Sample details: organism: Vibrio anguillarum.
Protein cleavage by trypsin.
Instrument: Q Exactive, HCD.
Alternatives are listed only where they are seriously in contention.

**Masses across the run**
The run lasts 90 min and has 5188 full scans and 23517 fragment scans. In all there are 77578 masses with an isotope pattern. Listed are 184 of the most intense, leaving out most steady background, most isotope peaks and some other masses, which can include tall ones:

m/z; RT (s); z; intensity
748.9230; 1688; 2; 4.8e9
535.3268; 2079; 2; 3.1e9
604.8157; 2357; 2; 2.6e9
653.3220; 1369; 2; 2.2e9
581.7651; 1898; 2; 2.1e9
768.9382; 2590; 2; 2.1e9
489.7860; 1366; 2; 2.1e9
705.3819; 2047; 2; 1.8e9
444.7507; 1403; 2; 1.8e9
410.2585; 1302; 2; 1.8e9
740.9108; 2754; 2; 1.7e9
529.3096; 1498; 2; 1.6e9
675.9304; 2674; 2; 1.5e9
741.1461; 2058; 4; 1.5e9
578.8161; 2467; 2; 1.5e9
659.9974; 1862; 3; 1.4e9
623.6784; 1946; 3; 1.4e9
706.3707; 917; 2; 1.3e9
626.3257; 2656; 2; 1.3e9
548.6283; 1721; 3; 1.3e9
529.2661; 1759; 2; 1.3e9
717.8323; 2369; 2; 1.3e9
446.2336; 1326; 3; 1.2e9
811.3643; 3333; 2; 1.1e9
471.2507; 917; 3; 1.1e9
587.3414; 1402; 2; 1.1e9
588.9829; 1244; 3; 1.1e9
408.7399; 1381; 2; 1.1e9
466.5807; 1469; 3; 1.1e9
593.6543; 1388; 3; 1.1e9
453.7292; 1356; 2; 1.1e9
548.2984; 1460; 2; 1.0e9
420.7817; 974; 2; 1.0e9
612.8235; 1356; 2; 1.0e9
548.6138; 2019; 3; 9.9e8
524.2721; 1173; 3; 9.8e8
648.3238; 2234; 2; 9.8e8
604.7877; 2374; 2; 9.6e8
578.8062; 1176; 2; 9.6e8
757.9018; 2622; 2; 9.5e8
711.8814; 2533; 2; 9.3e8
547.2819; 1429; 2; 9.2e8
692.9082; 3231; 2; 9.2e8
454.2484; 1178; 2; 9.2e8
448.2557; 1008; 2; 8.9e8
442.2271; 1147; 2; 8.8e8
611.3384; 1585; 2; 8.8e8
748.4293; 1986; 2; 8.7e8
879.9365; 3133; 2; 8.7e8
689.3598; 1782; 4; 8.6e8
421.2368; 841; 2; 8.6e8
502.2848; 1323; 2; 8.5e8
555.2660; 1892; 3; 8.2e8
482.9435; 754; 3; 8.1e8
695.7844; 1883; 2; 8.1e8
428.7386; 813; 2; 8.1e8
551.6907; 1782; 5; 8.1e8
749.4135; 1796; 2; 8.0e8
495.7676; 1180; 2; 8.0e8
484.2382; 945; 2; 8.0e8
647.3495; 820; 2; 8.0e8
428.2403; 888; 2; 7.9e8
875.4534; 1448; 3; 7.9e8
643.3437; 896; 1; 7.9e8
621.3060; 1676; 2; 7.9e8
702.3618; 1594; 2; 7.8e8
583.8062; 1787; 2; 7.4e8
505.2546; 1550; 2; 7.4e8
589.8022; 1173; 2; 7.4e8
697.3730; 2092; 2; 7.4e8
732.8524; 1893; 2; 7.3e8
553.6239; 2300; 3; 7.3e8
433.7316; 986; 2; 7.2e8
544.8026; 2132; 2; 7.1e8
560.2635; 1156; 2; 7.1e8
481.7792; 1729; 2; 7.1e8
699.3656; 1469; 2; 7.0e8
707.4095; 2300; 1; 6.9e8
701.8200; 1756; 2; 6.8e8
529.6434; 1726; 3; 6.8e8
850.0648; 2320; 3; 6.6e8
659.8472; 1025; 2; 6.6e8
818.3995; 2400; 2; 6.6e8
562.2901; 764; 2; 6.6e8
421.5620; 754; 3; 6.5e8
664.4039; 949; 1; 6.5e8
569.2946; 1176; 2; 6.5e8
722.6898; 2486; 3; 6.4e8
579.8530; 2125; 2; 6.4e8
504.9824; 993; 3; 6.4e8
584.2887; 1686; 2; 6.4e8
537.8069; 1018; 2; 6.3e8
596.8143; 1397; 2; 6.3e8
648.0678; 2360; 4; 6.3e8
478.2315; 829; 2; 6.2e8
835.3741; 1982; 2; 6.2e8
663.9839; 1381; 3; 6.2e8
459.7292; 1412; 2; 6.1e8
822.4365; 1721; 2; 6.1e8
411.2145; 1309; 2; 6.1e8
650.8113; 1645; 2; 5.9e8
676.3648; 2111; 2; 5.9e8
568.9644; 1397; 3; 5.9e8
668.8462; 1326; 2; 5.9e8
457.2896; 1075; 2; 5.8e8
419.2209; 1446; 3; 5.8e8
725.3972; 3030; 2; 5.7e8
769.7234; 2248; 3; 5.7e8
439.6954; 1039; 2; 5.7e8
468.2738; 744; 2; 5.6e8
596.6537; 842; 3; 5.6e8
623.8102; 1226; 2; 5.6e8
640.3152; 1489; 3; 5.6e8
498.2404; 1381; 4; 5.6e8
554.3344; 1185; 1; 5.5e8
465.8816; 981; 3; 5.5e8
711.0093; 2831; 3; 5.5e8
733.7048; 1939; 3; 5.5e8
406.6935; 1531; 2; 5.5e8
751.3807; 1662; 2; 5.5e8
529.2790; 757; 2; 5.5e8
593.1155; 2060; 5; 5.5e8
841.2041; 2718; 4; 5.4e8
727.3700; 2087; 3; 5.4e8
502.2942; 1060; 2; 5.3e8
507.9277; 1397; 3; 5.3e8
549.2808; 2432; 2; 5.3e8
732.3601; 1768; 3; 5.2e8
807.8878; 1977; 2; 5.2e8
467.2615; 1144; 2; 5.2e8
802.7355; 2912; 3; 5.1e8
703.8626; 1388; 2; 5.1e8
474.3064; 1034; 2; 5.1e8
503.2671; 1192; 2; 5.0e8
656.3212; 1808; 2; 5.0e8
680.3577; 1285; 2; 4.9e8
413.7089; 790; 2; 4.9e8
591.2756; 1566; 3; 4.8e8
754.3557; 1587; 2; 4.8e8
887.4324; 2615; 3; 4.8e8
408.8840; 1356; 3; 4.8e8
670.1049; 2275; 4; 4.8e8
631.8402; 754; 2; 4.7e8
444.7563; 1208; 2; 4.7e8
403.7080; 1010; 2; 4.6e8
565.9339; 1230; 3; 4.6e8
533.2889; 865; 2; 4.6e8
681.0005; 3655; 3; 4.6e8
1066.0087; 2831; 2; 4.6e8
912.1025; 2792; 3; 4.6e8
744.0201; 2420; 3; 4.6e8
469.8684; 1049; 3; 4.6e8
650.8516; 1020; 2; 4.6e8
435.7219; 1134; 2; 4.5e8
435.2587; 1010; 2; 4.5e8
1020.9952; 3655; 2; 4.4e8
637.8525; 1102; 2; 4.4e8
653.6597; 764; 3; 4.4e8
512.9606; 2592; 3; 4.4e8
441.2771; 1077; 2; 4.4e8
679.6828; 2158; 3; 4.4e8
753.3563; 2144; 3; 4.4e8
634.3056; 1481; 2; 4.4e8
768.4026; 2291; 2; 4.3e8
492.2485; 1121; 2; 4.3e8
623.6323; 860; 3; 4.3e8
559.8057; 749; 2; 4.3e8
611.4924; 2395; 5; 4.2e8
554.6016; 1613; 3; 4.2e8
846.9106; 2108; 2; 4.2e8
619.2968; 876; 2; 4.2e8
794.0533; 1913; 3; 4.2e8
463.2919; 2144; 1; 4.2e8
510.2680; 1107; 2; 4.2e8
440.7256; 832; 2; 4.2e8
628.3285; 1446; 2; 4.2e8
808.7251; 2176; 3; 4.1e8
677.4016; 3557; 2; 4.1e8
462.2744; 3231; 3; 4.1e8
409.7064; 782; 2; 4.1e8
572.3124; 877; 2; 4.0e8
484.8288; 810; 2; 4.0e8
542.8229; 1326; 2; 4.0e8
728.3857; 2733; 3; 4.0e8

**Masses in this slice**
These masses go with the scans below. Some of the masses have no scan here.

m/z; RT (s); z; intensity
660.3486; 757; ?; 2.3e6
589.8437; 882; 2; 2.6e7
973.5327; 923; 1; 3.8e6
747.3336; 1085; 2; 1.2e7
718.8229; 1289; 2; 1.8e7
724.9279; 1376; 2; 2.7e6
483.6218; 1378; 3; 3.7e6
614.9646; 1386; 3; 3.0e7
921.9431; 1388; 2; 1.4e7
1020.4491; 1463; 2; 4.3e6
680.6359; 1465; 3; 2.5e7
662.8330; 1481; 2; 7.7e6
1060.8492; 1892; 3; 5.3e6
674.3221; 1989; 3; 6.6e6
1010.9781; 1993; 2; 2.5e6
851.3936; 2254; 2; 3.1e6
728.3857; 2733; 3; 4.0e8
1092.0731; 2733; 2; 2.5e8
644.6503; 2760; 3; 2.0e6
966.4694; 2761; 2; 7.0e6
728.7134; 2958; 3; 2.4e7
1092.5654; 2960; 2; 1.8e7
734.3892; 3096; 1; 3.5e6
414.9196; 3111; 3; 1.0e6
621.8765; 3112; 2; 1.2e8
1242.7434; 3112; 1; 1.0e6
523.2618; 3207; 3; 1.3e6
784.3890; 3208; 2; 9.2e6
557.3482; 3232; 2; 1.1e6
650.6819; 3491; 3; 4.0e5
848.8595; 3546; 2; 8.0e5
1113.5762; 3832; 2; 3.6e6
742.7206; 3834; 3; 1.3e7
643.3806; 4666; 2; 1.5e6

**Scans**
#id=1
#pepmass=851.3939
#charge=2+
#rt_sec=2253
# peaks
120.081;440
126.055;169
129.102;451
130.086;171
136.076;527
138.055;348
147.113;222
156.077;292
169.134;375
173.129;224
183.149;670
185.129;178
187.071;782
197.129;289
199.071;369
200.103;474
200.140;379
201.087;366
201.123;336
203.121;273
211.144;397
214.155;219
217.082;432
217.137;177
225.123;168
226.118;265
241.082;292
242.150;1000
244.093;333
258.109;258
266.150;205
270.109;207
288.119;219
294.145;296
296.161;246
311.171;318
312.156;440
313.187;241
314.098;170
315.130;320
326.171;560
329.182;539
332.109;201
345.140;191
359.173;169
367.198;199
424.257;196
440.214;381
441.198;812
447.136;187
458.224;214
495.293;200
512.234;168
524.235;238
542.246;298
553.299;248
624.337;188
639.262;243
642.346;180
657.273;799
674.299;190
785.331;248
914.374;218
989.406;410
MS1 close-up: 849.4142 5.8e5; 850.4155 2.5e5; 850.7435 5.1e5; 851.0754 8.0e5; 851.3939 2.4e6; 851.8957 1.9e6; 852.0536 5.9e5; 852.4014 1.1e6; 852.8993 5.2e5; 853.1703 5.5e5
What it could be:
1. ESLQLAAPIDDTDQEG, probability 0.90
Interpreted peaks: [(441.198, "b4-NH3"), (657.273, "int(PIDDTD)"), (187.071, "y2-H2O"), (326.171, "int(PID)"), (329.182, "int(SLQ)"), (312.156, "b3-H2O"), (217.082, "b2"), (989.406, "y9"), (440.214, "b4-H2O"), (199.071, "b2-H2O"), (315.130, "y3-H2O"), (311.171, "int(SLQ-H2O)"), (542.246, "int(PIDDT)"), (553.299, "b5-H2O"), (313.187, "int(QLA)"), (458.224, "b4"), (332.109, "int(DDT)"), (345.140, "int(TDQ)"), (624.337, "b6-H2O"), (447.136, "int(DDTD)"), (642.346, "b6"), (314.098, "int(DDT-H2O)")]

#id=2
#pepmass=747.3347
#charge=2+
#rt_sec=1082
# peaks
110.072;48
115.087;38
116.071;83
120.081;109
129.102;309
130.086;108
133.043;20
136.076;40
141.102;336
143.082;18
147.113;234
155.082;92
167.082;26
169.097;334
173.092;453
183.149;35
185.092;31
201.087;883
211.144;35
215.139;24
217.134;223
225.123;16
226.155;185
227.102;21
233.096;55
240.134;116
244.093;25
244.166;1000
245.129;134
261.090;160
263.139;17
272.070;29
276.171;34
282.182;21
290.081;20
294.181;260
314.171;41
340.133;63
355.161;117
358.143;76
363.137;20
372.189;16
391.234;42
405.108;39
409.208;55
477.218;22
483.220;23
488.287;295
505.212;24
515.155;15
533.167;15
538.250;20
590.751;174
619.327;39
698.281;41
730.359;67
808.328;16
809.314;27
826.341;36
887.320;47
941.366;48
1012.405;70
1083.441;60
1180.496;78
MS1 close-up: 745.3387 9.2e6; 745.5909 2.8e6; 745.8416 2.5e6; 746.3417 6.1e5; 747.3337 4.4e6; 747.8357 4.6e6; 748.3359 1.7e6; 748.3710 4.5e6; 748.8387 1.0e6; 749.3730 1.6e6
What it could be:
1. AELPAADQC(cam)EDFK, probability 0.99
Interpreted peaks: [(201.087, "b2"), (173.092, "a2"), (129.102, "y1-H2O"), (294.181, "y2"), (147.113, "y1"), (590.751, "y10++"), (355.161, "int(PAAD)"), (240.134, "int(PAA)"), (120.081, "Imm-F"), (130.086, "y1-NH3"), (1180.496, "y10"), (1012.405, "y8"), (1083.441, "y9"), (409.208, "y3"), (941.366, "y7"), (698.281, "y5"), (314.171, "b3"), (405.108, "int(C(cam)ED)"), (826.341, "y6"), (276.171, "y2-H2O"), (809.314, "y6-NH3"), (483.220, "int(PAADQ)"), (282.182, "int(LPA)"), (538.250, "y4"), (133.043, "Imm-C(cam)"), (808.328, "y6-H2O"), (533.167, "int(DQC(cam)E)")]

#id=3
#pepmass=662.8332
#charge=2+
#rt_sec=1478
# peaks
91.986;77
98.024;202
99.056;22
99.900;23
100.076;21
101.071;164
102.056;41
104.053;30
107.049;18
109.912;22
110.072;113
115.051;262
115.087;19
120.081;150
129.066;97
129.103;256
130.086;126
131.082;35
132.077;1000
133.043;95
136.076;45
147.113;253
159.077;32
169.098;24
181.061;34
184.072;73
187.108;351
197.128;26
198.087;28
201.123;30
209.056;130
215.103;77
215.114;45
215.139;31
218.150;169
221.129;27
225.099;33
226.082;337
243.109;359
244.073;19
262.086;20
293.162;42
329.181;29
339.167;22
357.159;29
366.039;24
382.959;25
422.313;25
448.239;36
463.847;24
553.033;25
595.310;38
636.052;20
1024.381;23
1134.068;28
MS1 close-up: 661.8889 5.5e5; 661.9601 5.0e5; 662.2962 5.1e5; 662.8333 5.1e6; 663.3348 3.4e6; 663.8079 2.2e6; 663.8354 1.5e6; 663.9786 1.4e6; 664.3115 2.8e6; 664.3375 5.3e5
What it could be:
1. NQIC(cam)TIFTEAK, probability 0.99
Interpreted peaks: [(243.109, "b2"), (226.082, "b2-NH3"), (129.103, "y1-H2O"), (147.113, "y1"), (218.150, "y2"), (101.071, "Imm-Q"), (120.081, "Imm-F"), (130.086, "y1-NH3"), (133.043, "Imm-C(cam)"), (215.114, "a2"), (102.056, "Imm-E"), (595.310, "y5"), (448.239, "y4"), (225.099, "b2-H2O"), (201.123, "y2-NH3"), (329.181, "y3-H2O"), (339.167, "b3-NH3")]

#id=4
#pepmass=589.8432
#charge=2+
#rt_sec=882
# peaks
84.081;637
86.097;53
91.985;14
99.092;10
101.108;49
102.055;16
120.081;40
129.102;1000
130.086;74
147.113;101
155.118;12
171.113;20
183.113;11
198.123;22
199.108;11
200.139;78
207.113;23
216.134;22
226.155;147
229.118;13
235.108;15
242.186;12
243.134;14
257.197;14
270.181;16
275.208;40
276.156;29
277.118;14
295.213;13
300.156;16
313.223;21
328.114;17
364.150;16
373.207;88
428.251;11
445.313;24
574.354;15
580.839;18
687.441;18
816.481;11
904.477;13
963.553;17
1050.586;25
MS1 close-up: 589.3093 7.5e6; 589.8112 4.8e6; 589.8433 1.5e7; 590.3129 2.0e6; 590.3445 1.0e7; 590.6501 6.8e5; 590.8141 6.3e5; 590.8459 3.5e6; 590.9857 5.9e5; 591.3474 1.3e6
What it could be:
1. KSFEIEGLKK, probability 0.99
Interpreted peaks: [(129.102, "y1-H2O"), (84.081, "Imm-K-NH3"), (147.113, "y1"), (130.086, "y1-NH3"), (86.097, "Imm-L/I"), (101.108, "a1"), (120.081, "Imm-F"), (275.208, "y2"), (1050.586, "y9"), (445.313, "y4"), (216.134, "b2"), (198.123, "b2-H2O"), (580.839, "prec-H2O++"), (687.441, "y6"), (963.553, "y8"), (102.055, "Imm-E"), (574.354, "y5"), (257.197, "y2-H2O"), (904.477, "b8"), (816.481, "y7"), (199.108, "b2-NH3")]

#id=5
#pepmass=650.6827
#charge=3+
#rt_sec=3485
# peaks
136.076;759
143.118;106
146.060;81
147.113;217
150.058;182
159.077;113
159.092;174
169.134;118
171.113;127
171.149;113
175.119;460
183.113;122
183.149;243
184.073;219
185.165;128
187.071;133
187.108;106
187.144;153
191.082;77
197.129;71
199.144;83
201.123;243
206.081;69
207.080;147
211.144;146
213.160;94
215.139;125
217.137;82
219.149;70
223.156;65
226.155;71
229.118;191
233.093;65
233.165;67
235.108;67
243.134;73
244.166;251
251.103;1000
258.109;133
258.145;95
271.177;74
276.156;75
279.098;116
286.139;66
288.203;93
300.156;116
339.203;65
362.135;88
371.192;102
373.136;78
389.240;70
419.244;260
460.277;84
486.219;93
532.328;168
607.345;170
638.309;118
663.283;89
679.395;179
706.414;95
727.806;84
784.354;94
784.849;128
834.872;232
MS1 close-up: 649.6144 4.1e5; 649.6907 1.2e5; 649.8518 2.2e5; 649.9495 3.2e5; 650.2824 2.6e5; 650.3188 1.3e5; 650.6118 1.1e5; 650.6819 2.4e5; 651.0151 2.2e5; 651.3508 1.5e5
What it could be:
1. LDAGEIVIGDGGFVFALEK, probability 0.99
Interpreted peaks: [(201.123, "a2"), (147.113, "y1"), (229.118, "b2"), (607.345, "y5"), (300.156, "b3"), (706.414, "y6"), (258.145, "y2-H2O"), (486.219, "b5"), (460.277, "y4"), (276.156, "y2"), (389.240, "y3")]

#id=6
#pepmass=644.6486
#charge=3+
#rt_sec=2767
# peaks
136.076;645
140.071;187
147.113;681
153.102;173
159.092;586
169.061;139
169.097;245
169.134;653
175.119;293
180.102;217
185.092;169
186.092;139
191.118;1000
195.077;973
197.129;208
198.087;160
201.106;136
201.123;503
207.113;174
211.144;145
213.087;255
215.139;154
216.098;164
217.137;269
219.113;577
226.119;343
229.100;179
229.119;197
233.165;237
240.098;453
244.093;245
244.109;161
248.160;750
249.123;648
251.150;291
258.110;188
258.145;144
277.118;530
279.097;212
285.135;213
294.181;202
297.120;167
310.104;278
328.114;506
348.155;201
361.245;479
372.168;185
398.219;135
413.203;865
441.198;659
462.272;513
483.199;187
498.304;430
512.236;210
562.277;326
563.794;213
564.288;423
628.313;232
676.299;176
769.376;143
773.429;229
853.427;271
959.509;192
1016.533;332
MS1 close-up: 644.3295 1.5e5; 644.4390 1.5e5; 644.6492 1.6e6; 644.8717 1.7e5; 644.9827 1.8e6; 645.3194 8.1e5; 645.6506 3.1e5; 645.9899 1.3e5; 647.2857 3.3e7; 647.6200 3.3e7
What it could be:
1. (pyro)-QTDLAFEQGWQFHLTK, probability 0.99
Interpreted peaks: [(195.077, "b2-H2O"), (413.203, "a4"), (248.160, "y2"), (147.113, "y1"), (441.198, "b4"), (159.092, "Imm-W"), (328.114, "b3"), (361.245, "y3"), (498.304, "y4"), (564.288, "y9-NH3++"), (1016.533, "y8"), (310.104, "b3-H2O"), (213.087, "b2"), (628.313, "y10-H2O++"), (773.429, "y6"), (563.794, "y9-H2O++"), (512.236, "b5"), (348.155, "int(AFE)"), (959.509, "y7"), (372.168, "int(QGW)"), (185.092, "a2"), (398.219, "int(FHL)")]

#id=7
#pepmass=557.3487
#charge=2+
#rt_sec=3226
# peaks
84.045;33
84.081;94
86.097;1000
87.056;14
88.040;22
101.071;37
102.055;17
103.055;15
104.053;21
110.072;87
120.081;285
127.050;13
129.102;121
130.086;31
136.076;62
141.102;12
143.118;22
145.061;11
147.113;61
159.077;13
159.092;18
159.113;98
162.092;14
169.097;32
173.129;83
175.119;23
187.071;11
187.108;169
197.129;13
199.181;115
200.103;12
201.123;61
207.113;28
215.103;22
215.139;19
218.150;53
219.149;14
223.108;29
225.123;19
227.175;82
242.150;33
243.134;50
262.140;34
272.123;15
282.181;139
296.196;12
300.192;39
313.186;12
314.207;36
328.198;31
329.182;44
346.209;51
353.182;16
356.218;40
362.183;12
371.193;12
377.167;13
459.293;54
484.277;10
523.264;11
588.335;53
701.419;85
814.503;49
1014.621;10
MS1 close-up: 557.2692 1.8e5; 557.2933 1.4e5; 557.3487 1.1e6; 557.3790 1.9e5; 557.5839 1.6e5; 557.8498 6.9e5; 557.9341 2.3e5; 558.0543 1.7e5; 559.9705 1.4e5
What it could be:
1. VSILLELQAK, probability 0.99
Interpreted peaks: [(86.097, "Imm-L/I"), (187.108, "b2"), (282.181, "b3-H2O"), (129.102, "y1-H2O"), (199.181, "int(IL-CO)"), (159.113, "a2"), (84.081, "Imm-K-NH3"), (701.419, "y6"), (227.175, "int(IL)"), (147.113, "y1"), (201.123, "y2-NH3"), (459.293, "y4"), (588.335, "y5"), (218.150, "y2"), (346.209, "y3"), (243.134, "int(LE)"), (814.503, "y7"), (329.182, "y3-NH3"), (356.218, "int(LLE)"), (300.192, "b3"), (101.071, "Imm-Q"), (314.207, "int(SIL)"), (84.045, "Imm-E-H2O"), (242.150, "int(LQ)"), (169.097, "b2-H2O"), (130.086, "y1-NH3"), (328.198, "y3-H2O"), (215.139, "int(LE-CO)"), (225.123, "int(LE-H2O)"), (102.055, "Imm-E"), (353.182, "int(ELQ-H2O)"), (200.103, "int(QA)"), (313.186, "int(LQA)"), (296.196, "int(SIL-H2O)"), (371.193, "int(ELQ)"), (484.277, "int(LELQ)"), (1014.621, "y9")]

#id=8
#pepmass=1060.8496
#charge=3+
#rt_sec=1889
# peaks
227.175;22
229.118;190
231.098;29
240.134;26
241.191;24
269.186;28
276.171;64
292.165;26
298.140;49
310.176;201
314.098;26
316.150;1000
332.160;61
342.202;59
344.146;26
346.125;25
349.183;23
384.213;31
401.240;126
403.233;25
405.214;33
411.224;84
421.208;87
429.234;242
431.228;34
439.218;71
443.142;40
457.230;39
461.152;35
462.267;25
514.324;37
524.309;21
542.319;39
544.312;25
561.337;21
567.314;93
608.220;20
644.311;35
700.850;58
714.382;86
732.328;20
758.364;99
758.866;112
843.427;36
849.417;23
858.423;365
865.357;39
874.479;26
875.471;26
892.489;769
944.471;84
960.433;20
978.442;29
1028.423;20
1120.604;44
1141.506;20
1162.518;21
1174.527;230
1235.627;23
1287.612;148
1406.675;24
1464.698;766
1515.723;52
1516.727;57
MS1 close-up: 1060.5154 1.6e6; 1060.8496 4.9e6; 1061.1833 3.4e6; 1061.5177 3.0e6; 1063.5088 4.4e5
What it could be: no reliable match

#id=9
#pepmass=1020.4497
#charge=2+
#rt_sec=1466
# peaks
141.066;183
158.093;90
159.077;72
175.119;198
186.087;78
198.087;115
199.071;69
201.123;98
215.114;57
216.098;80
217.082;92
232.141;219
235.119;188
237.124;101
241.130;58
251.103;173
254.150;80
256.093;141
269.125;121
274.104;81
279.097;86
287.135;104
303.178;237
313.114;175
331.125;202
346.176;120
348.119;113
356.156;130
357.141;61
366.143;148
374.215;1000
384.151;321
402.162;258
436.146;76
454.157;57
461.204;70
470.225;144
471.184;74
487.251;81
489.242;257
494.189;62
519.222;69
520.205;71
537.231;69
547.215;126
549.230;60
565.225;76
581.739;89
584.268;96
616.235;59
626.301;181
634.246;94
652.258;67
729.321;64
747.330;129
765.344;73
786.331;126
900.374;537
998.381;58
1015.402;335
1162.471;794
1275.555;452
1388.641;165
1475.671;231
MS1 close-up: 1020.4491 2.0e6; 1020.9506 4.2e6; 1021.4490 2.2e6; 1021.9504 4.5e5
What it could be:
1. AGGTDYSLIFDNC(cam)HDAAGR, probability 0.99
Interpreted peaks: [(374.215, "y4"), (1162.471, "y10"), (900.374, "y8"), (1275.555, "y11"), (1015.402, "y9"), (384.151, "b5-H2O"), (402.162, "b5"), (489.242, "y5"), (303.178, "y3"), (1475.671, "y13"), (232.141, "y2"), (331.125, "int(GGTD)"), (175.119, "y1"), (141.066, "int(GT-H2O)"), (626.301, "y6"), (251.103, "int(YS)"), (1388.641, "y12"), (256.093, "int(GTD-H2O)"), (747.330, "b8-H2O"), (547.215, "b6-H2O"), (786.331, "y7"), (269.125, "b4-H2O"), (198.087, "int(GGT-H2O)"), (287.135, "b4"), (201.123, "int(SL)"), (634.246, "b7-H2O"), (217.082, "int(TD)"), (158.093, "a3"), (581.739, "y10++"), (279.097, "int(DY)"), (274.104, "int(GTD)"), (216.098, "int(GGT)"), (186.087, "b3"), (565.225, "b6"), (765.344, "b8"), (159.077, "int(GT)"), (199.071, "int(TD-H2O)"), (537.231, "a6"), (652.258, "b7"), (998.381, "y9-NH3"), (215.114, "y2-NH3")]

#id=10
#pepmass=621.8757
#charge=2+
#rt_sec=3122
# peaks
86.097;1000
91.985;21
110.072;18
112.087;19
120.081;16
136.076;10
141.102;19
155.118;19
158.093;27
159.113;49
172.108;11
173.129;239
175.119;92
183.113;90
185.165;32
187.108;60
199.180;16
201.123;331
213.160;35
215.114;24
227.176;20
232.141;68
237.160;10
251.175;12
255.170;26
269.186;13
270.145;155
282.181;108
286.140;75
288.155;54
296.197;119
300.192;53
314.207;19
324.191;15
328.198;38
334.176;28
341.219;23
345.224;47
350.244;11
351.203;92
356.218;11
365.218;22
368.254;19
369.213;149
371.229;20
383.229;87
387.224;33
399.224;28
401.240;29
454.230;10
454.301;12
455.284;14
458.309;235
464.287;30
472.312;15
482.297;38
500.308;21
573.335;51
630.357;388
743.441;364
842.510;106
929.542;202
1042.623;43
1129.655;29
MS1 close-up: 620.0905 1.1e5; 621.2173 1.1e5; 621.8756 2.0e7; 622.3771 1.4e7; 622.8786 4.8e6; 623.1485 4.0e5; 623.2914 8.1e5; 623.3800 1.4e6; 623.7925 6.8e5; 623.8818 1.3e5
What it could be:
1. ISLSVLGDILGR, probability 0.99
Interpreted peaks: [(86.097, "Imm-L/I"), (630.357, "y6"), (743.441, "y7"), (201.123, "b2"), (173.129, "a2"), (458.309, "y4"), (929.542, "y9"), (270.145, "int(SLS-H2O)"), (296.197, "b3-H2O"), (282.181, "int(LSV-H2O)"), (842.510, "y8"), (175.119, "y1"), (183.113, "b2-H2O"), (383.229, "b4-H2O"), (286.140, "int(LGD)"), (232.141, "y2"), (187.108, "int(SV)"), (288.155, "int(SLS)"), (300.192, "int(LSV)"), (573.335, "y5"), (159.113, "int(SV-CO)"), (345.224, "y3"), (1042.623, "y10"), (328.198, "y3-NH3"), (482.297, "b5-H2O"), (213.160, "int(VL)"), (387.224, "int(SLSV)"), (185.165, "int(VL-CO)"), (1129.655, "y11"), (401.240, "b4"), (399.224, "int(LGDI)"), (158.093, "y1-NH3"), (215.114, "y2-NH3"), (500.308, "b5"), (227.176, "int(IL)"), (314.207, "b3"), (112.087, "Imm-R-NH3"), (199.180, "int(IL-CO)"), (472.312, "a5")]

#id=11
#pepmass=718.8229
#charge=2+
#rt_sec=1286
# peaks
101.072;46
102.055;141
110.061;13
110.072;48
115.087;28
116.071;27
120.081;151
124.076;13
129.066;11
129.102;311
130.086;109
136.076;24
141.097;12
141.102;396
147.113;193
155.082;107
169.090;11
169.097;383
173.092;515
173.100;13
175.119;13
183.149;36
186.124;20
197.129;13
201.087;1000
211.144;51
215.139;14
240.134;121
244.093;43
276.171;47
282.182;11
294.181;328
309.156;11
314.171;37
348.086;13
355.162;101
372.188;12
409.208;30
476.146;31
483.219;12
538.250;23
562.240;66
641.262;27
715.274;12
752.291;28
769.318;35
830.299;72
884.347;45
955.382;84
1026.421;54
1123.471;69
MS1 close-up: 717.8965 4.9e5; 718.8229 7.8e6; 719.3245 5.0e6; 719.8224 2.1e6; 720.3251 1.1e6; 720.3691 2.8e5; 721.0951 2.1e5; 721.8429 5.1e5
Relative to scan 2, the neutral mass is about 57.02 Da lighter. Shared peaks include that scan's b2, b3, y1, y2, y3 and y4. Moved by the same mass: that scan's y5 to 641.262, y6 to 769.318, y7 to 884.347, y8 to 955.382, y9 to 1026.421.
What it could be:
1. AELPAADQCEDFK, probability 0.99
Interpreted peaks: [(201.087, "b2"), (173.092, "a2"), (141.102, "int(PA-CO)"), (169.097, "int(PA)"), (294.181, "y2"), (129.102, "y1-H2O"), (147.113, "y1"), (120.081, "Imm-F"), (102.055, "Imm-E"), (240.134, "int(PAA)"), (130.086, "y1-NH3"), (355.162, "int(PAAD)"), (955.382, "y8"), (1123.471, "y10"), (562.240, "y10++"), (1026.421, "y9"), (211.144, "int(LP)"), (276.171, "y2-H2O"), (101.072, "Imm-Q"), (884.347, "y7"), (244.093, "int(DQ)"), (314.171, "b3"), (183.149, "int(LP-CO)"), (769.318, "y6"), (476.146, "int(DQCE)"), (409.208, "y3"), (752.291, "y6-NH3"), (641.262, "y5"), (538.250, "y4"), (348.086, "int(CED)"), (483.219, "int(PAADQ)"), (282.182, "int(LPA)")]

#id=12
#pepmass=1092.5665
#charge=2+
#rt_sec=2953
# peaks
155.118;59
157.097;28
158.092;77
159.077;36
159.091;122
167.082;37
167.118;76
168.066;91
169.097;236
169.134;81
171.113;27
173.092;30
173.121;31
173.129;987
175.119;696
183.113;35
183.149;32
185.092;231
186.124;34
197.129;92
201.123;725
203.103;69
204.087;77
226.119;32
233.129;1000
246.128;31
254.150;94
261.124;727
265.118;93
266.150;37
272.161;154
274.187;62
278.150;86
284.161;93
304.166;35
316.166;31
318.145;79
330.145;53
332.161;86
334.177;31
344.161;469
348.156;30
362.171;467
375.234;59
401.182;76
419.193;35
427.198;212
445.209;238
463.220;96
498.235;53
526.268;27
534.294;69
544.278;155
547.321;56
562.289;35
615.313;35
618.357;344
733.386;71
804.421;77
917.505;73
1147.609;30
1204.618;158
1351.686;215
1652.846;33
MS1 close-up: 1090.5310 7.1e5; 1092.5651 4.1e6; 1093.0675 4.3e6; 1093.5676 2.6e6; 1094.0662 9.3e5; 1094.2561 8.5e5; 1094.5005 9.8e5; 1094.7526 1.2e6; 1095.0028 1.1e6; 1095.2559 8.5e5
What it could be:
1. SLAPYTTVFGTQ(deam)LADATATVR, probability 0.98
Interpreted peaks: [(233.129, "int(PY-CO)"), (173.129, "a2"), (261.124, "int(PY)"), (201.123, "b2"), (175.119, "y1"), (344.161, "int(PYT-H2O)"), (362.171, "int(PYT)"), (618.357, "y6"), (169.097, "int(AP)"), (185.092, "int(TT-H2O)"), (1351.686, "y13"), (1204.618, "y12"), (272.161, "b3"), (463.220, "int(PYTT)"), (254.150, "b3-H2O"), (265.118, "int(YT)"), (332.161, "int(APY)"), (804.421, "y8"), (158.092, "y1-NH3"), (917.505, "y9"), (733.386, "y7"), (203.103, "int(TT)"), (274.187, "y2"), (375.234, "y3"), (547.321, "y5"), (159.077, "int(GT)"), (304.166, "int(VFG)"), (562.289, "int(PYTTV)"), (615.313, "b6-H2O"), (183.113, "b2-H2O"), (1652.846, "y16"), (173.092, "int(AT)")]

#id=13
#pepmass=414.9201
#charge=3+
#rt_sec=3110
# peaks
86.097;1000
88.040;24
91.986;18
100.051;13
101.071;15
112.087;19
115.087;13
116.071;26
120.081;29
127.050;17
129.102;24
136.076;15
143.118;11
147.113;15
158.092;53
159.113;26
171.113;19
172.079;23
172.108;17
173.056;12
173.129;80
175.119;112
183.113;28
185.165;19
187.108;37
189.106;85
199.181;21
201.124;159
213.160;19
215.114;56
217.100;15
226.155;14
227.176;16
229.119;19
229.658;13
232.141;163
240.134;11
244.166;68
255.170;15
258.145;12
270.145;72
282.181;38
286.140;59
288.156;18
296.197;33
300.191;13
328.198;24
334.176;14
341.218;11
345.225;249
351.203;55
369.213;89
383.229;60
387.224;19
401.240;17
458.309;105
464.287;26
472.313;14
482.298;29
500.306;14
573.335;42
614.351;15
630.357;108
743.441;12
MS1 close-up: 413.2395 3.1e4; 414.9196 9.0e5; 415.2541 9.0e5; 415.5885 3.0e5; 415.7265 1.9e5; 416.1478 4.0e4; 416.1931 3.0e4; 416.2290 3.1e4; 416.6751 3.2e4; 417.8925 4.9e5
The same neutral mass as scan 10, in a different charge state and at about the same time. Shared peaks include that scan's b5, y1, y2, y3, y4, y5, y6 and y7.
What it could be:
1. ISLSVLGDILGR, probability 0.99
Interpreted peaks: [(86.097, "Imm-L/I"), (345.225, "y3"), (232.141, "y2"), (201.124, "b2"), (175.119, "y1"), (630.357, "y6"), (458.309, "y4"), (173.129, "a2"), (270.145, "int(SLS-H2O)"), (383.229, "b4-H2O"), (286.140, "int(LGD)"), (215.114, "y2-NH3"), (158.092, "y1-NH3"), (573.335, "y5"), (282.181, "int(LSV-H2O)"), (187.108, "int(SV)"), (296.197, "b3-H2O"), (482.298, "b5-H2O"), (183.113, "b2-H2O"), (159.113, "int(SV-CO)"), (88.040, "Imm-D"), (328.198, "y3-NH3"), (199.181, "int(IL-CO)"), (185.165, "int(VL-CO)"), (171.113, "int(LG)"), (387.224, "int(SLSV)"), (229.119, "int(DI)"), (213.160, "int(VL)"), (112.087, "Imm-R-NH3"), (288.156, "int(SLS)"), (401.240, "b4"), (227.176, "int(IL)"), (472.313, "a5"), (500.306, "b5"), (300.191, "int(LSV)"), (229.658, "y4++"), (743.441, "y7"), (173.056, "int(GD)"), (143.118, "int(LG-CO)")]

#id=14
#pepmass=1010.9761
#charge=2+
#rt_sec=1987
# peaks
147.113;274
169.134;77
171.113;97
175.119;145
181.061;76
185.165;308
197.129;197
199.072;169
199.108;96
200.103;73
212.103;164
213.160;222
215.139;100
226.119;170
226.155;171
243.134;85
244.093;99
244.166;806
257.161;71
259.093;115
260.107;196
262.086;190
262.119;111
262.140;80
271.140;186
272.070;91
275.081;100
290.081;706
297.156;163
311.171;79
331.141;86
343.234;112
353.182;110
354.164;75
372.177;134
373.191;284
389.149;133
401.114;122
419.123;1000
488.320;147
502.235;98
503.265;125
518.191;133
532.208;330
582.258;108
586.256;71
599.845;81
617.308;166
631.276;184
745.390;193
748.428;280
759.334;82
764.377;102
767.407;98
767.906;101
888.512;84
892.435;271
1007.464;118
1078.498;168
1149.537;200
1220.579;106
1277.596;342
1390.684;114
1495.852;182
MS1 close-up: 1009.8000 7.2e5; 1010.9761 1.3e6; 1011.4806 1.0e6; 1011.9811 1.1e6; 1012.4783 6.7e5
What it could be:
1. IVC(cam)EELGAAADGAFNC(cam)VPK, probability 0.99
Interpreted peaks: [(419.123, "int(C(cam)EE)"), (244.166, "y2"), (1277.596, "y13"), (532.208, "int(C(cam)EEL)"), (185.165, "a2"), (373.191, "b3"), (147.113, "y1"), (892.435, "y8"), (213.160, "b2"), (1149.537, "y11"), (271.140, "int(GAAA)"), (631.276, "b5"), (226.155, "y2-H2O"), (1078.498, "y10"), (617.308, "y5"), (372.177, "int(EEL)"), (518.191, "int(VC(cam)EE)"), (389.149, "int(VC(cam)E)"), (503.265, "y4"), (401.114, "int(C(cam)EE-H2O)"), (1007.464, "y9"), (1390.684, "y14"), (343.234, "y3"), (1220.579, "y12"), (764.377, "y6"), (244.093, "int(ADG)"), (502.235, "b4"), (354.164, "int(EEL-H2O)"), (200.103, "int(GAA)")]

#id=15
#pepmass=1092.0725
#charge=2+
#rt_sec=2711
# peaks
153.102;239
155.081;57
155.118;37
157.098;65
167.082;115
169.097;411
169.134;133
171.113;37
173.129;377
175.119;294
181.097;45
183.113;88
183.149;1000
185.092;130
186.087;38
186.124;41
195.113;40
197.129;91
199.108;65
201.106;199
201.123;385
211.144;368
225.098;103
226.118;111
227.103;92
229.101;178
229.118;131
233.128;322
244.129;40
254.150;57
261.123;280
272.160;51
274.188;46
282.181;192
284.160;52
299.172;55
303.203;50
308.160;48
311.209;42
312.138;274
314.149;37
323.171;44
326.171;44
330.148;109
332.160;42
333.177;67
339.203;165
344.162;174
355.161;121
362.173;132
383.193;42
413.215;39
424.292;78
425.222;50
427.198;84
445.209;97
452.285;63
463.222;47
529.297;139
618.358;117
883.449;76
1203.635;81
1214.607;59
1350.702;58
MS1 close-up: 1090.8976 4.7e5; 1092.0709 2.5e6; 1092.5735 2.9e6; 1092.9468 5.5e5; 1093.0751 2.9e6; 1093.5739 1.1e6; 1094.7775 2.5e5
Relative to scan 12, this peptide measures about 0.99 Da lighter. Shared peaks include that scan's b2, b3, y1, y2 and y6. Moved by the same mass: that scan's y12 to 1203.635, y13 to 1350.702.
What it could be:
1. SLAPYTTVFGTQLADATATVR, probability 0.90
Interpreted peaks: [(201.123, "b2"), (173.129, "a2"), (175.119, "y1"), (618.358, "y6"), (183.113, "b2-H2O"), (1203.635, "y12"), (1350.702, "y13"), (254.150, "b3-H2O"), (272.160, "b3"), (274.188, "y2")]

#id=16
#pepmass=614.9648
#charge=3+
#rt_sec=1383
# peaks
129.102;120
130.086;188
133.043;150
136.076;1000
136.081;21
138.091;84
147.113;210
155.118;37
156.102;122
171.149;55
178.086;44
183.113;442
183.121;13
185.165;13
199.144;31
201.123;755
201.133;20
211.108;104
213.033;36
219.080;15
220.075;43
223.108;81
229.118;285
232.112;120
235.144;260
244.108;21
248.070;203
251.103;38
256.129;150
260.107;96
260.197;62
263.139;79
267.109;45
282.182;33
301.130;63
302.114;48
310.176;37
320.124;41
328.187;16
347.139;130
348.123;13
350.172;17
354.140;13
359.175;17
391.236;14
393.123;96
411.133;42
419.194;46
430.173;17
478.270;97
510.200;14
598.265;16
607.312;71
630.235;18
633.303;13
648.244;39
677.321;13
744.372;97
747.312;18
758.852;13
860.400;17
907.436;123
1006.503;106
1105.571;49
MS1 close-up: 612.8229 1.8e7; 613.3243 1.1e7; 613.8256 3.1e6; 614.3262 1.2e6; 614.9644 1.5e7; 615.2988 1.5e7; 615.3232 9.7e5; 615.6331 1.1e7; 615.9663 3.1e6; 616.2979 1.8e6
What it could be:
1. EVVYSC(cam)VVYHESMIK, probability 0.99
Interpreted peaks: [(136.076, "Imm-Y"), (201.123, "a2"), (229.118, "b2"), (235.144, "int(VY-CO)"), (147.113, "y1"), (248.070, "int(SC(cam))"), (130.086, "y1-NH3"), (133.043, "Imm-C(cam)"), (347.139, "int(SC(cam)V)"), (907.436, "y7"), (232.112, "int(C(cam)V-CO)"), (129.102, "y1-H2O"), (1006.503, "y8"), (211.108, "b2-H2O"), (478.270, "y4"), (744.372, "y6"), (260.107, "int(C(cam)V)"), (393.123, "int(YSC(cam)-H2O)"), (223.108, "int(YS-CO)"), (263.139, "int(VY)"), (607.312, "y5"), (301.130, "int(YH)"), (260.197, "y2"), (171.149, "int(VV-CO)"), (1105.571, "y9"), (267.109, "int(HE)"), (220.075, "int(SC(cam)-CO)"), (411.133, "int(YSC(cam))"), (251.103, "int(YS)"), (310.176, "b3-H2O"), (199.144, "int(VV)"), (350.172, "int(VYS)"), (430.173, "int(YHE)"), (359.175, "int(C(cam)VV)"), (328.187, "b3"), (219.080, "int(SM)"), (510.200, "int(VYSC(cam))"), (391.236, "y3"), (354.140, "int(HES)"), (348.123, "int(ESM)"), (633.303, "y10++")]

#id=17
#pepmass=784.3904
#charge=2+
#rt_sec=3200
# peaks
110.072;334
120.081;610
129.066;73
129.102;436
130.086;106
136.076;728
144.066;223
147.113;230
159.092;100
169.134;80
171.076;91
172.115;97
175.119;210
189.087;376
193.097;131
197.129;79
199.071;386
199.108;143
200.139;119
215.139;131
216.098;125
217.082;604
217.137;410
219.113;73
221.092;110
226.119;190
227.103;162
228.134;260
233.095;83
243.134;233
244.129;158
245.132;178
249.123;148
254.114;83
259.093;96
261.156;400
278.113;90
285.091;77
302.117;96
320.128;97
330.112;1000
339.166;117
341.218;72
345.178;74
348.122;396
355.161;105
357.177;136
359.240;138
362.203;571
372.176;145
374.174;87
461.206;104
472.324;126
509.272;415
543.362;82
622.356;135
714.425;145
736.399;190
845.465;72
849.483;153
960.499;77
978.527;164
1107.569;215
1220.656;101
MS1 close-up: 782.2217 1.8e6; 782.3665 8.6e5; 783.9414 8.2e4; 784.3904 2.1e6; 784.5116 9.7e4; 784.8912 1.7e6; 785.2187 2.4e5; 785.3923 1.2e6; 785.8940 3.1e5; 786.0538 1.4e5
What it could be:
1. DTMLEELNLFTNK, probability 0.99
Interpreted peaks: [(330.112, "b3-H2O"), (120.081, "Imm-F"), (217.082, "b2"), (362.203, "y3"), (129.102, "y1-H2O"), (509.272, "y4"), (217.137, "int(ML-CO)"), (261.156, "y2"), (348.122, "b3"), (199.071, "b2-H2O"), (189.087, "a2"), (228.134, "int(LN)"), (243.134, "int(LE)"), (147.113, "y1"), (1107.569, "y9"), (736.399, "y6"), (245.132, "int(ML)"), (978.527, "y8"), (244.129, "y2-NH3"), (849.483, "y7"), (249.123, "int(FT)"), (372.176, "int(LEE)"), (357.177, "int(ELN)"), (622.356, "y5"), (215.139, "int(LE-CO)"), (216.098, "int(TN)"), (200.139, "int(LN-CO)"), (339.166, "int(ELN-H2O)"), (130.086, "y1-NH3"), (461.206, "b4"), (1220.656, "y10"), (320.128, "a3"), (259.093, "int(EE)"), (374.174, "int(MLE)"), (233.095, "int(TM)"), (345.178, "y3-NH3"), (341.218, "int(LNL)")]

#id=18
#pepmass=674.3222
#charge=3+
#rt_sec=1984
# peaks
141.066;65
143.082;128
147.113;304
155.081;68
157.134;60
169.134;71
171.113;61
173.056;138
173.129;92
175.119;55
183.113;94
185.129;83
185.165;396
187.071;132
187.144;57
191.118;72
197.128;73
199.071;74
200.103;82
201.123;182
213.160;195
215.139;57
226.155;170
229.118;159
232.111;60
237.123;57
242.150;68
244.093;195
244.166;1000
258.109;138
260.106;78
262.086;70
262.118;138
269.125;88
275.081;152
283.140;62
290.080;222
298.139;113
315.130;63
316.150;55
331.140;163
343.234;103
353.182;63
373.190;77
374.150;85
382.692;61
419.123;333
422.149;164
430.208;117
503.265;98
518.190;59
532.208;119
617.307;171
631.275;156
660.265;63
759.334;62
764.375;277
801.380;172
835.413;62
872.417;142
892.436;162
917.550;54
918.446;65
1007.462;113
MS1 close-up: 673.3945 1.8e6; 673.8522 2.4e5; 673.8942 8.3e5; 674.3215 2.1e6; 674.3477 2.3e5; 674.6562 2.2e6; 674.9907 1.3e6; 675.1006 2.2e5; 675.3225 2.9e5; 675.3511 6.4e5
The same neutral mass as scan 14, at another charge and at about the same time. Recurring here: scan 14's y1, y2, y3, y4, y5, y6, y8 and y9.
What it could be:
1. IVC(cam)EELGAAADGAFNC(cam)VPK, probability 0.99
Interpreted peaks: [(244.166, "y2"), (185.165, "a2"), (419.123, "int(C(cam)EE)"), (147.113, "y1"), (764.375, "y6"), (290.080, "int(C(cam)E)"), (213.160, "b2"), (244.093, "int(ADG)"), (801.380, "b7"), (617.307, "y5"), (226.155, "y2-H2O"), (422.149, "int(FNC(cam))"), (892.436, "y8"), (631.275, "b5"), (275.081, "int(NC(cam))"), (872.417, "b8"), (258.109, "int(AAD)"), (262.118, "int(FN)"), (173.056, "int(DG)"), (187.071, "int(AD)"), (143.082, "int(AA)"), (532.208, "int(C(cam)EEL)"), (1007.462, "y9"), (343.234, "y3"), (503.265, "y4"), (374.150, "int(NC(cam)V)"), (200.103, "int(GAA)"), (260.106, "int(VC(cam))"), (373.190, "b3"), (197.128, "int(VP)"), (169.134, "int(VP-CO)"), (262.086, "int(C(cam)E-CO)"), (242.150, "int(LGA)"), (315.130, "int(AADG)"), (835.413, "y7"), (382.692, "y6++"), (171.113, "int(LG)"), (232.111, "int(VC(cam)-CO)"), (518.190, "int(VC(cam)EE)")]

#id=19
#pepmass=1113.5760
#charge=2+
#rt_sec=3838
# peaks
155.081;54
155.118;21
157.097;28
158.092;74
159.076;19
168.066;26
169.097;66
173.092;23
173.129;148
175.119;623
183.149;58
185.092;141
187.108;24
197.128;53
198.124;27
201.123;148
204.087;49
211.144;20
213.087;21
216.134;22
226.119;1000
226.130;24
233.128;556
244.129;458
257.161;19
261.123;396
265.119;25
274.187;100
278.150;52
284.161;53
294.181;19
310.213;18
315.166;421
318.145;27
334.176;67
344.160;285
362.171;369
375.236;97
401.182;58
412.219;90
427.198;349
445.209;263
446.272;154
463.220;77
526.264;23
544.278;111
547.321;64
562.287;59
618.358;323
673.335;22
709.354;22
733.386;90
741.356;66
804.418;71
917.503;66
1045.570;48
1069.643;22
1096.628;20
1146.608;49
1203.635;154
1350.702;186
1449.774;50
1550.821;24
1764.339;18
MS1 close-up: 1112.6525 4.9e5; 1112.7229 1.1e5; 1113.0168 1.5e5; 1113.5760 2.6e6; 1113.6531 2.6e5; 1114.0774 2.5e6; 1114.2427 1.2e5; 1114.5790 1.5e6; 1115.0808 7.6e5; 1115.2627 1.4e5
Against scan 15, the neutral mass is about 43.01 Da heavier. Recurring here: scan 15's y1, y2, y6, y12 and y13. Moved by the same mass: scan 15's b2 to 244.129, b3 to 315.166.
What it could be:
1. (carb)-SLAPYTTVFGTQLADATATVR, probability 0.90
Interpreted peaks: [(226.119, "b2-H2O"), (175.119, "y1"), (233.128, "int(PY-CO)"), (244.129, "b2"), (315.166, "b3"), (261.123, "int(PY)"), (362.171, "int(PYT)"), (618.358, "y6"), (344.160, "int(PYT-H2O)"), (1350.702, "y13"), (1203.635, "y12"), (446.272, "y4"), (173.129, "int(TV-CO)"), (201.123, "int(TV)"), (274.187, "y2"), (375.236, "y3"), (412.219, "b4"), (733.386, "y7"), (463.220, "int(PYTT)"), (158.092, "y1-NH3"), (804.418, "y8"), (169.097, "int(AP)"), (917.503, "y9"), (547.321, "y5"), (562.287, "int(PYTTV)"), (155.081, "int(AT-H2O)"), (1449.774, "y14"), (1146.608, "y11"), (1045.570, "y10"), (265.119, "int(YT)"), (1550.821, "y15"), (173.092, "int(AT)"), (216.134, "a2"), (709.354, "int(PYTTVF)"), (159.076, "int(GT)"), (257.161, "y2-NH3")]

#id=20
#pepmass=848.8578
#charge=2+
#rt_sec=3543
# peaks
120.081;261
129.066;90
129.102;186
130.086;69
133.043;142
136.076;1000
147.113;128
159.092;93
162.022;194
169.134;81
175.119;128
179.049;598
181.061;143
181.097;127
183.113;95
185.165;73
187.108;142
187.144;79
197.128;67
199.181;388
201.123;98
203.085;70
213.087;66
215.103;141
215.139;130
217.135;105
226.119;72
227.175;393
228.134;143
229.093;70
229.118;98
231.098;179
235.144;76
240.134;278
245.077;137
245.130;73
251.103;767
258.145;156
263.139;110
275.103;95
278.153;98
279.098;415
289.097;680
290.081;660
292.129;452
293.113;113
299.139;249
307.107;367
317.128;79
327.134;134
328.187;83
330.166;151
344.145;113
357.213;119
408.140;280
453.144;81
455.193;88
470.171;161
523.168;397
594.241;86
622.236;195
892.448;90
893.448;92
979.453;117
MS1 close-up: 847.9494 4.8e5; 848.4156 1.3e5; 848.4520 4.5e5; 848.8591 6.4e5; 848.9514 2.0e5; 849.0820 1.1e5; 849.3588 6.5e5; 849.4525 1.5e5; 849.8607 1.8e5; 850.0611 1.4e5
What it could be:
1. DYEDVITEVYYQC(cam), probability 0.99
Interpreted peaks: [(136.076, "Imm-Y"), (251.103, "a2"), (289.097, "y2-H2O"), (290.081, "y2-NH3"), (179.049, "y1"), (279.098, "b2"), (523.168, "b4"), (307.107, "y2"), (408.140, "b3"), (622.236, "b5"), (470.171, "y3"), (330.166, "int(TEV)"), (133.043, "Imm-C(cam)"), (344.145, "int(EDV)"), (455.193, "int(YYQ)"), (594.241, "a5"), (328.187, "int(DVI)"), (453.144, "y3-NH3")]

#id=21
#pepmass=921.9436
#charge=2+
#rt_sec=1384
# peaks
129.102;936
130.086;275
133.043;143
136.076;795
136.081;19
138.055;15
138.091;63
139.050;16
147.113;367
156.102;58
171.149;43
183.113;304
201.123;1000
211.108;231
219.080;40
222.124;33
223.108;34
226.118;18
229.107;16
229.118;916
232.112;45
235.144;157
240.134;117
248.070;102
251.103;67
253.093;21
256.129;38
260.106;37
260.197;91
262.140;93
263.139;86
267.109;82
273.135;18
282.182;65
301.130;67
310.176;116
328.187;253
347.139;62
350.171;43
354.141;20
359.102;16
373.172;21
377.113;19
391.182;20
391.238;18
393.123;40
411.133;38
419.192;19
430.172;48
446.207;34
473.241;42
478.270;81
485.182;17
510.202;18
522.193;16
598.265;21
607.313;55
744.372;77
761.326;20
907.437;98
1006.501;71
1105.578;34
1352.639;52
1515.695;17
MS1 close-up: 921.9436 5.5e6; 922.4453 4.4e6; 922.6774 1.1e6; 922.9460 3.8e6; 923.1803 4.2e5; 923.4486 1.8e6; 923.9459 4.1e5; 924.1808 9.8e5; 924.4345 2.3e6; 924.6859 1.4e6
The same neutral mass as scan 16, in a different charge state and at about the same time. Shared peaks include scan 16's y2, y3, y4, y5, y6, y7, y8 and y9.
What it could be:
1. EVVYSC(cam)VVYHESMIK, probability 0.99
Interpreted peaks: [(201.123, "a2"), (129.102, "y1-H2O"), (229.118, "b2"), (136.076, "Imm-Y"), (147.113, "y1"), (130.086, "y1-NH3"), (328.187, "b3"), (211.108, "b2-H2O"), (235.144, "int(VY-CO)"), (133.043, "Imm-C(cam)"), (310.176, "b3-H2O"), (248.070, "int(SC(cam))"), (907.437, "y7"), (260.197, "y2"), (263.139, "int(VY)"), (267.109, "int(HE)"), (478.270, "y4"), (744.372, "y6"), (1006.501, "y8"), (251.103, "int(YS)"), (301.130, "int(YH)"), (347.139, "int(SC(cam)V)"), (607.313, "y5"), (1352.639, "y11"), (430.172, "int(YHE)"), (232.112, "int(C(cam)V-CO)"), (350.171, "int(VYS)"), (473.241, "b4-H2O"), (219.080, "int(SM)"), (393.123, "int(YSC(cam)-H2O)"), (411.133, "int(YSC(cam))"), (260.106, "int(C(cam)V)"), (223.108, "int(YS-CO)"), (446.207, "int(SC(cam)VV)"), (1105.578, "y9"), (354.141, "int(HES)"), (273.135, "int(YH-CO)"), (391.238, "y3"), (510.202, "int(VYSC(cam))"), (1515.695, "y12"), (485.182, "int(HESM)")]

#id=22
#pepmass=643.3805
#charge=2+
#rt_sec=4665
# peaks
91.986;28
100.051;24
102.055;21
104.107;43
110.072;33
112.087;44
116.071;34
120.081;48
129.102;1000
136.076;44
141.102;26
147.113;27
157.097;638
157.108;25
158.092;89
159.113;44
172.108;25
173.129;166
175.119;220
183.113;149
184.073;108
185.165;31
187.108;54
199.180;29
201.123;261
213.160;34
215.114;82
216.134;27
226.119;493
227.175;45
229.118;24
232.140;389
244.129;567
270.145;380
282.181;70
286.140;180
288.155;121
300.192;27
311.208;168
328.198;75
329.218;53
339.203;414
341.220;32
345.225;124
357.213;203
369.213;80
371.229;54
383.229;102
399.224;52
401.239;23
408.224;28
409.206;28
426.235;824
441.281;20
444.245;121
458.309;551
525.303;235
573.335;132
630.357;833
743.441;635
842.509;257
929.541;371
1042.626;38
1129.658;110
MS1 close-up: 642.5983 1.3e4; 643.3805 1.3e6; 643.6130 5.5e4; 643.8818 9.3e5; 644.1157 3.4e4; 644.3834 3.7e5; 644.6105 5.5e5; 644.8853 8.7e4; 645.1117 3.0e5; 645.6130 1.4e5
Compared with scan 13, this peptide measures about 43.01 Da heavier. Recurring here: that scan's y1, y2, y3, y4, y5, y6 and y7. Shifted by that mass: that scan's b2 to 244.129, b4 to 444.245.
What it could be:
1. (carb)-ISLSVLGDILGR, probability 0.90
Interpreted peaks: [(129.102, "a1"), (630.357, "y6"), (426.235, "b4-H2O"), (157.097, "b1"), (743.441, "y7"), (244.129, "b2"), (458.309, "y4"), (226.119, "b2-H2O"), (339.203, "b3-H2O"), (232.140, "y2"), (270.145, "int(SLS-H2O)"), (929.541, "y9"), (201.123, "int(SL)"), (842.509, "y8"), (525.303, "b5-H2O"), (175.119, "y1"), (357.213, "b3"), (286.140, "int(LGD)"), (173.129, "int(SL-CO)"), (183.113, "int(SL-H2O)"), (573.335, "y5"), (345.225, "y3"), (444.245, "b4"), (288.155, "int(SLS)"), (1129.658, "y11"), (158.092, "y1-NH3"), (215.114, "y2-NH3"), (328.198, "y3-NH3"), (282.181, "int(LSV-H2O)"), (187.108, "int(SV)"), (329.218, "a3"), (399.224, "int(LGDI)"), (227.175, "int(IL)"), (112.087, "Imm-R-NH3"), (159.113, "int(SV-CO)"), (1042.626, "y10"), (213.160, "int(VL)"), (185.165, "int(VL-CO)"), (199.180, "int(IL-CO)"), (216.134, "a2"), (300.192, "int(LSV)"), (157.108, "y1-H2O"), (229.118, "int(DI)"), (441.281, "y4-NH3")]

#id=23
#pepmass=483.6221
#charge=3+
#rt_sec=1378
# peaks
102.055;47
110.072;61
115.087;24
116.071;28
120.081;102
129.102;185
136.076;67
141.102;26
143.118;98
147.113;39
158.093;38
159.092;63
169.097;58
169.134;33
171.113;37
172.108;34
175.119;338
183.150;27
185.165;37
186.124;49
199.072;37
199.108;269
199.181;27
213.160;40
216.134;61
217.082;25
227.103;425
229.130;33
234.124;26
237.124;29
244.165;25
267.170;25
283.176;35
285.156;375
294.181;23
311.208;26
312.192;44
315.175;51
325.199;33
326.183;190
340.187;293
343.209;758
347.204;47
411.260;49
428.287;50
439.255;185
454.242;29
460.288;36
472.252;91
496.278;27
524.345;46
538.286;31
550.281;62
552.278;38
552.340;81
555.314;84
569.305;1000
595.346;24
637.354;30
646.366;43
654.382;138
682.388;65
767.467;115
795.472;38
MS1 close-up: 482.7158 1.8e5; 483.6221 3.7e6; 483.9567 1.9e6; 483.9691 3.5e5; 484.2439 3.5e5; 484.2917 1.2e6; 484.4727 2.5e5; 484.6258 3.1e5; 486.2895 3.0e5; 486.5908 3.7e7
What it could be:
1. SKPEIVLLPEPAR, probability 0.98
Interpreted peaks: [(569.305, "y5"), (343.209, "y3"), (227.103, "int(PE)"), (285.156, "y5++"), (175.119, "y1"), (340.187, "int(PEI)"), (199.108, "b2-NH3"), (326.183, "y3-NH3"), (439.255, "int(PEIV)"), (654.382, "b6"), (767.467, "b7"), (472.252, "y4"), (555.314, "b5"), (552.340, "int(PEIVL)"), (682.388, "y6"), (216.134, "b2"), (169.097, "int(PA)"), (102.055, "Imm-E"), (213.160, "int(IV)"), (795.472, "y7"), (158.093, "y1-NH3"), (552.278, "y5-NH3"), (185.165, "int(IV-CO)"), (172.108, "y3++"), (229.130, "y2-NH3"), (325.199, "y3-H2O"), (538.286, "b5-NH3"), (637.354, "b6-NH3"), (454.242, "y4-H2O"), (141.102, "int(PA-CO)")]

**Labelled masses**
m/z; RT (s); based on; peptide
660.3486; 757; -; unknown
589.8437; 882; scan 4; KSFEIEGLKK
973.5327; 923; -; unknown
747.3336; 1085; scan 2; AELPAADQC(cam)EDFK
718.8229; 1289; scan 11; AELPAADQCEDFK
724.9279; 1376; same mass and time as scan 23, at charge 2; SKPEIVLLPEPAR
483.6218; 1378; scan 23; SKPEIVLLPEPAR
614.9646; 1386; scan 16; EVVYSC(cam)VVYHESMIK
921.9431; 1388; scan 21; EVVYSC(cam)VVYHESMIK
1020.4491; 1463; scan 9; AGGTDYSLIFDNC(cam)HDAAGR
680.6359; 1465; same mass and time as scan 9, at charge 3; AGGTDYSLIFDNC(cam)HDAAGR
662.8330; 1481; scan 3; NQIC(cam)TIFTEAK
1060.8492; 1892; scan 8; unknown
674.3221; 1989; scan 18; IVC(cam)EELGAAADGAFNC(cam)VPK
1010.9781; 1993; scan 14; IVC(cam)EELGAAADGAFNC(cam)VPK
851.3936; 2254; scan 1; ESLQLAAPIDDTDQEG
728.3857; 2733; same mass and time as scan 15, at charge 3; SLAPYTTVFGTQLADATATVR
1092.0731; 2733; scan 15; SLAPYTTVFGTQLADATATVR
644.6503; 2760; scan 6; (pyro)-QTDLAFEQGWQFHLTK
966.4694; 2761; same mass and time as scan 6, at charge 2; (pyro)-QTDLAFEQGWQFHLTK
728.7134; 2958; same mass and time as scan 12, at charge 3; SLAPYTTVFGTQ(deam)LADATATVR
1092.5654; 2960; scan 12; SLAPYTTVFGTQ(deam)LADATATVR
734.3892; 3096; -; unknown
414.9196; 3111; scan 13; ISLSVLGDILGR
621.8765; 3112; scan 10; ISLSVLGDILGR
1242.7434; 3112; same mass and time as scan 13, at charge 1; ISLSVLGDILGR
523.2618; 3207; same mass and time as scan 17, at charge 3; DTMLEELNLFTNK
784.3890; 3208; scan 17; DTMLEELNLFTNK
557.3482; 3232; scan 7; VSILLELQAK
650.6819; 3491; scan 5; LDAGEIVIGDGGFVFALEK
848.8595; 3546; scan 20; DYEDVITEVYYQC(cam)
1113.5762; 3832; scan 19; (carb)-SLAPYTTVFGTQLADATATVR
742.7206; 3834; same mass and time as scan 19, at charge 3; (carb)-SLAPYTTVFGTQLADATATVR
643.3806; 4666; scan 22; (carb)-ISLSVLGDILGR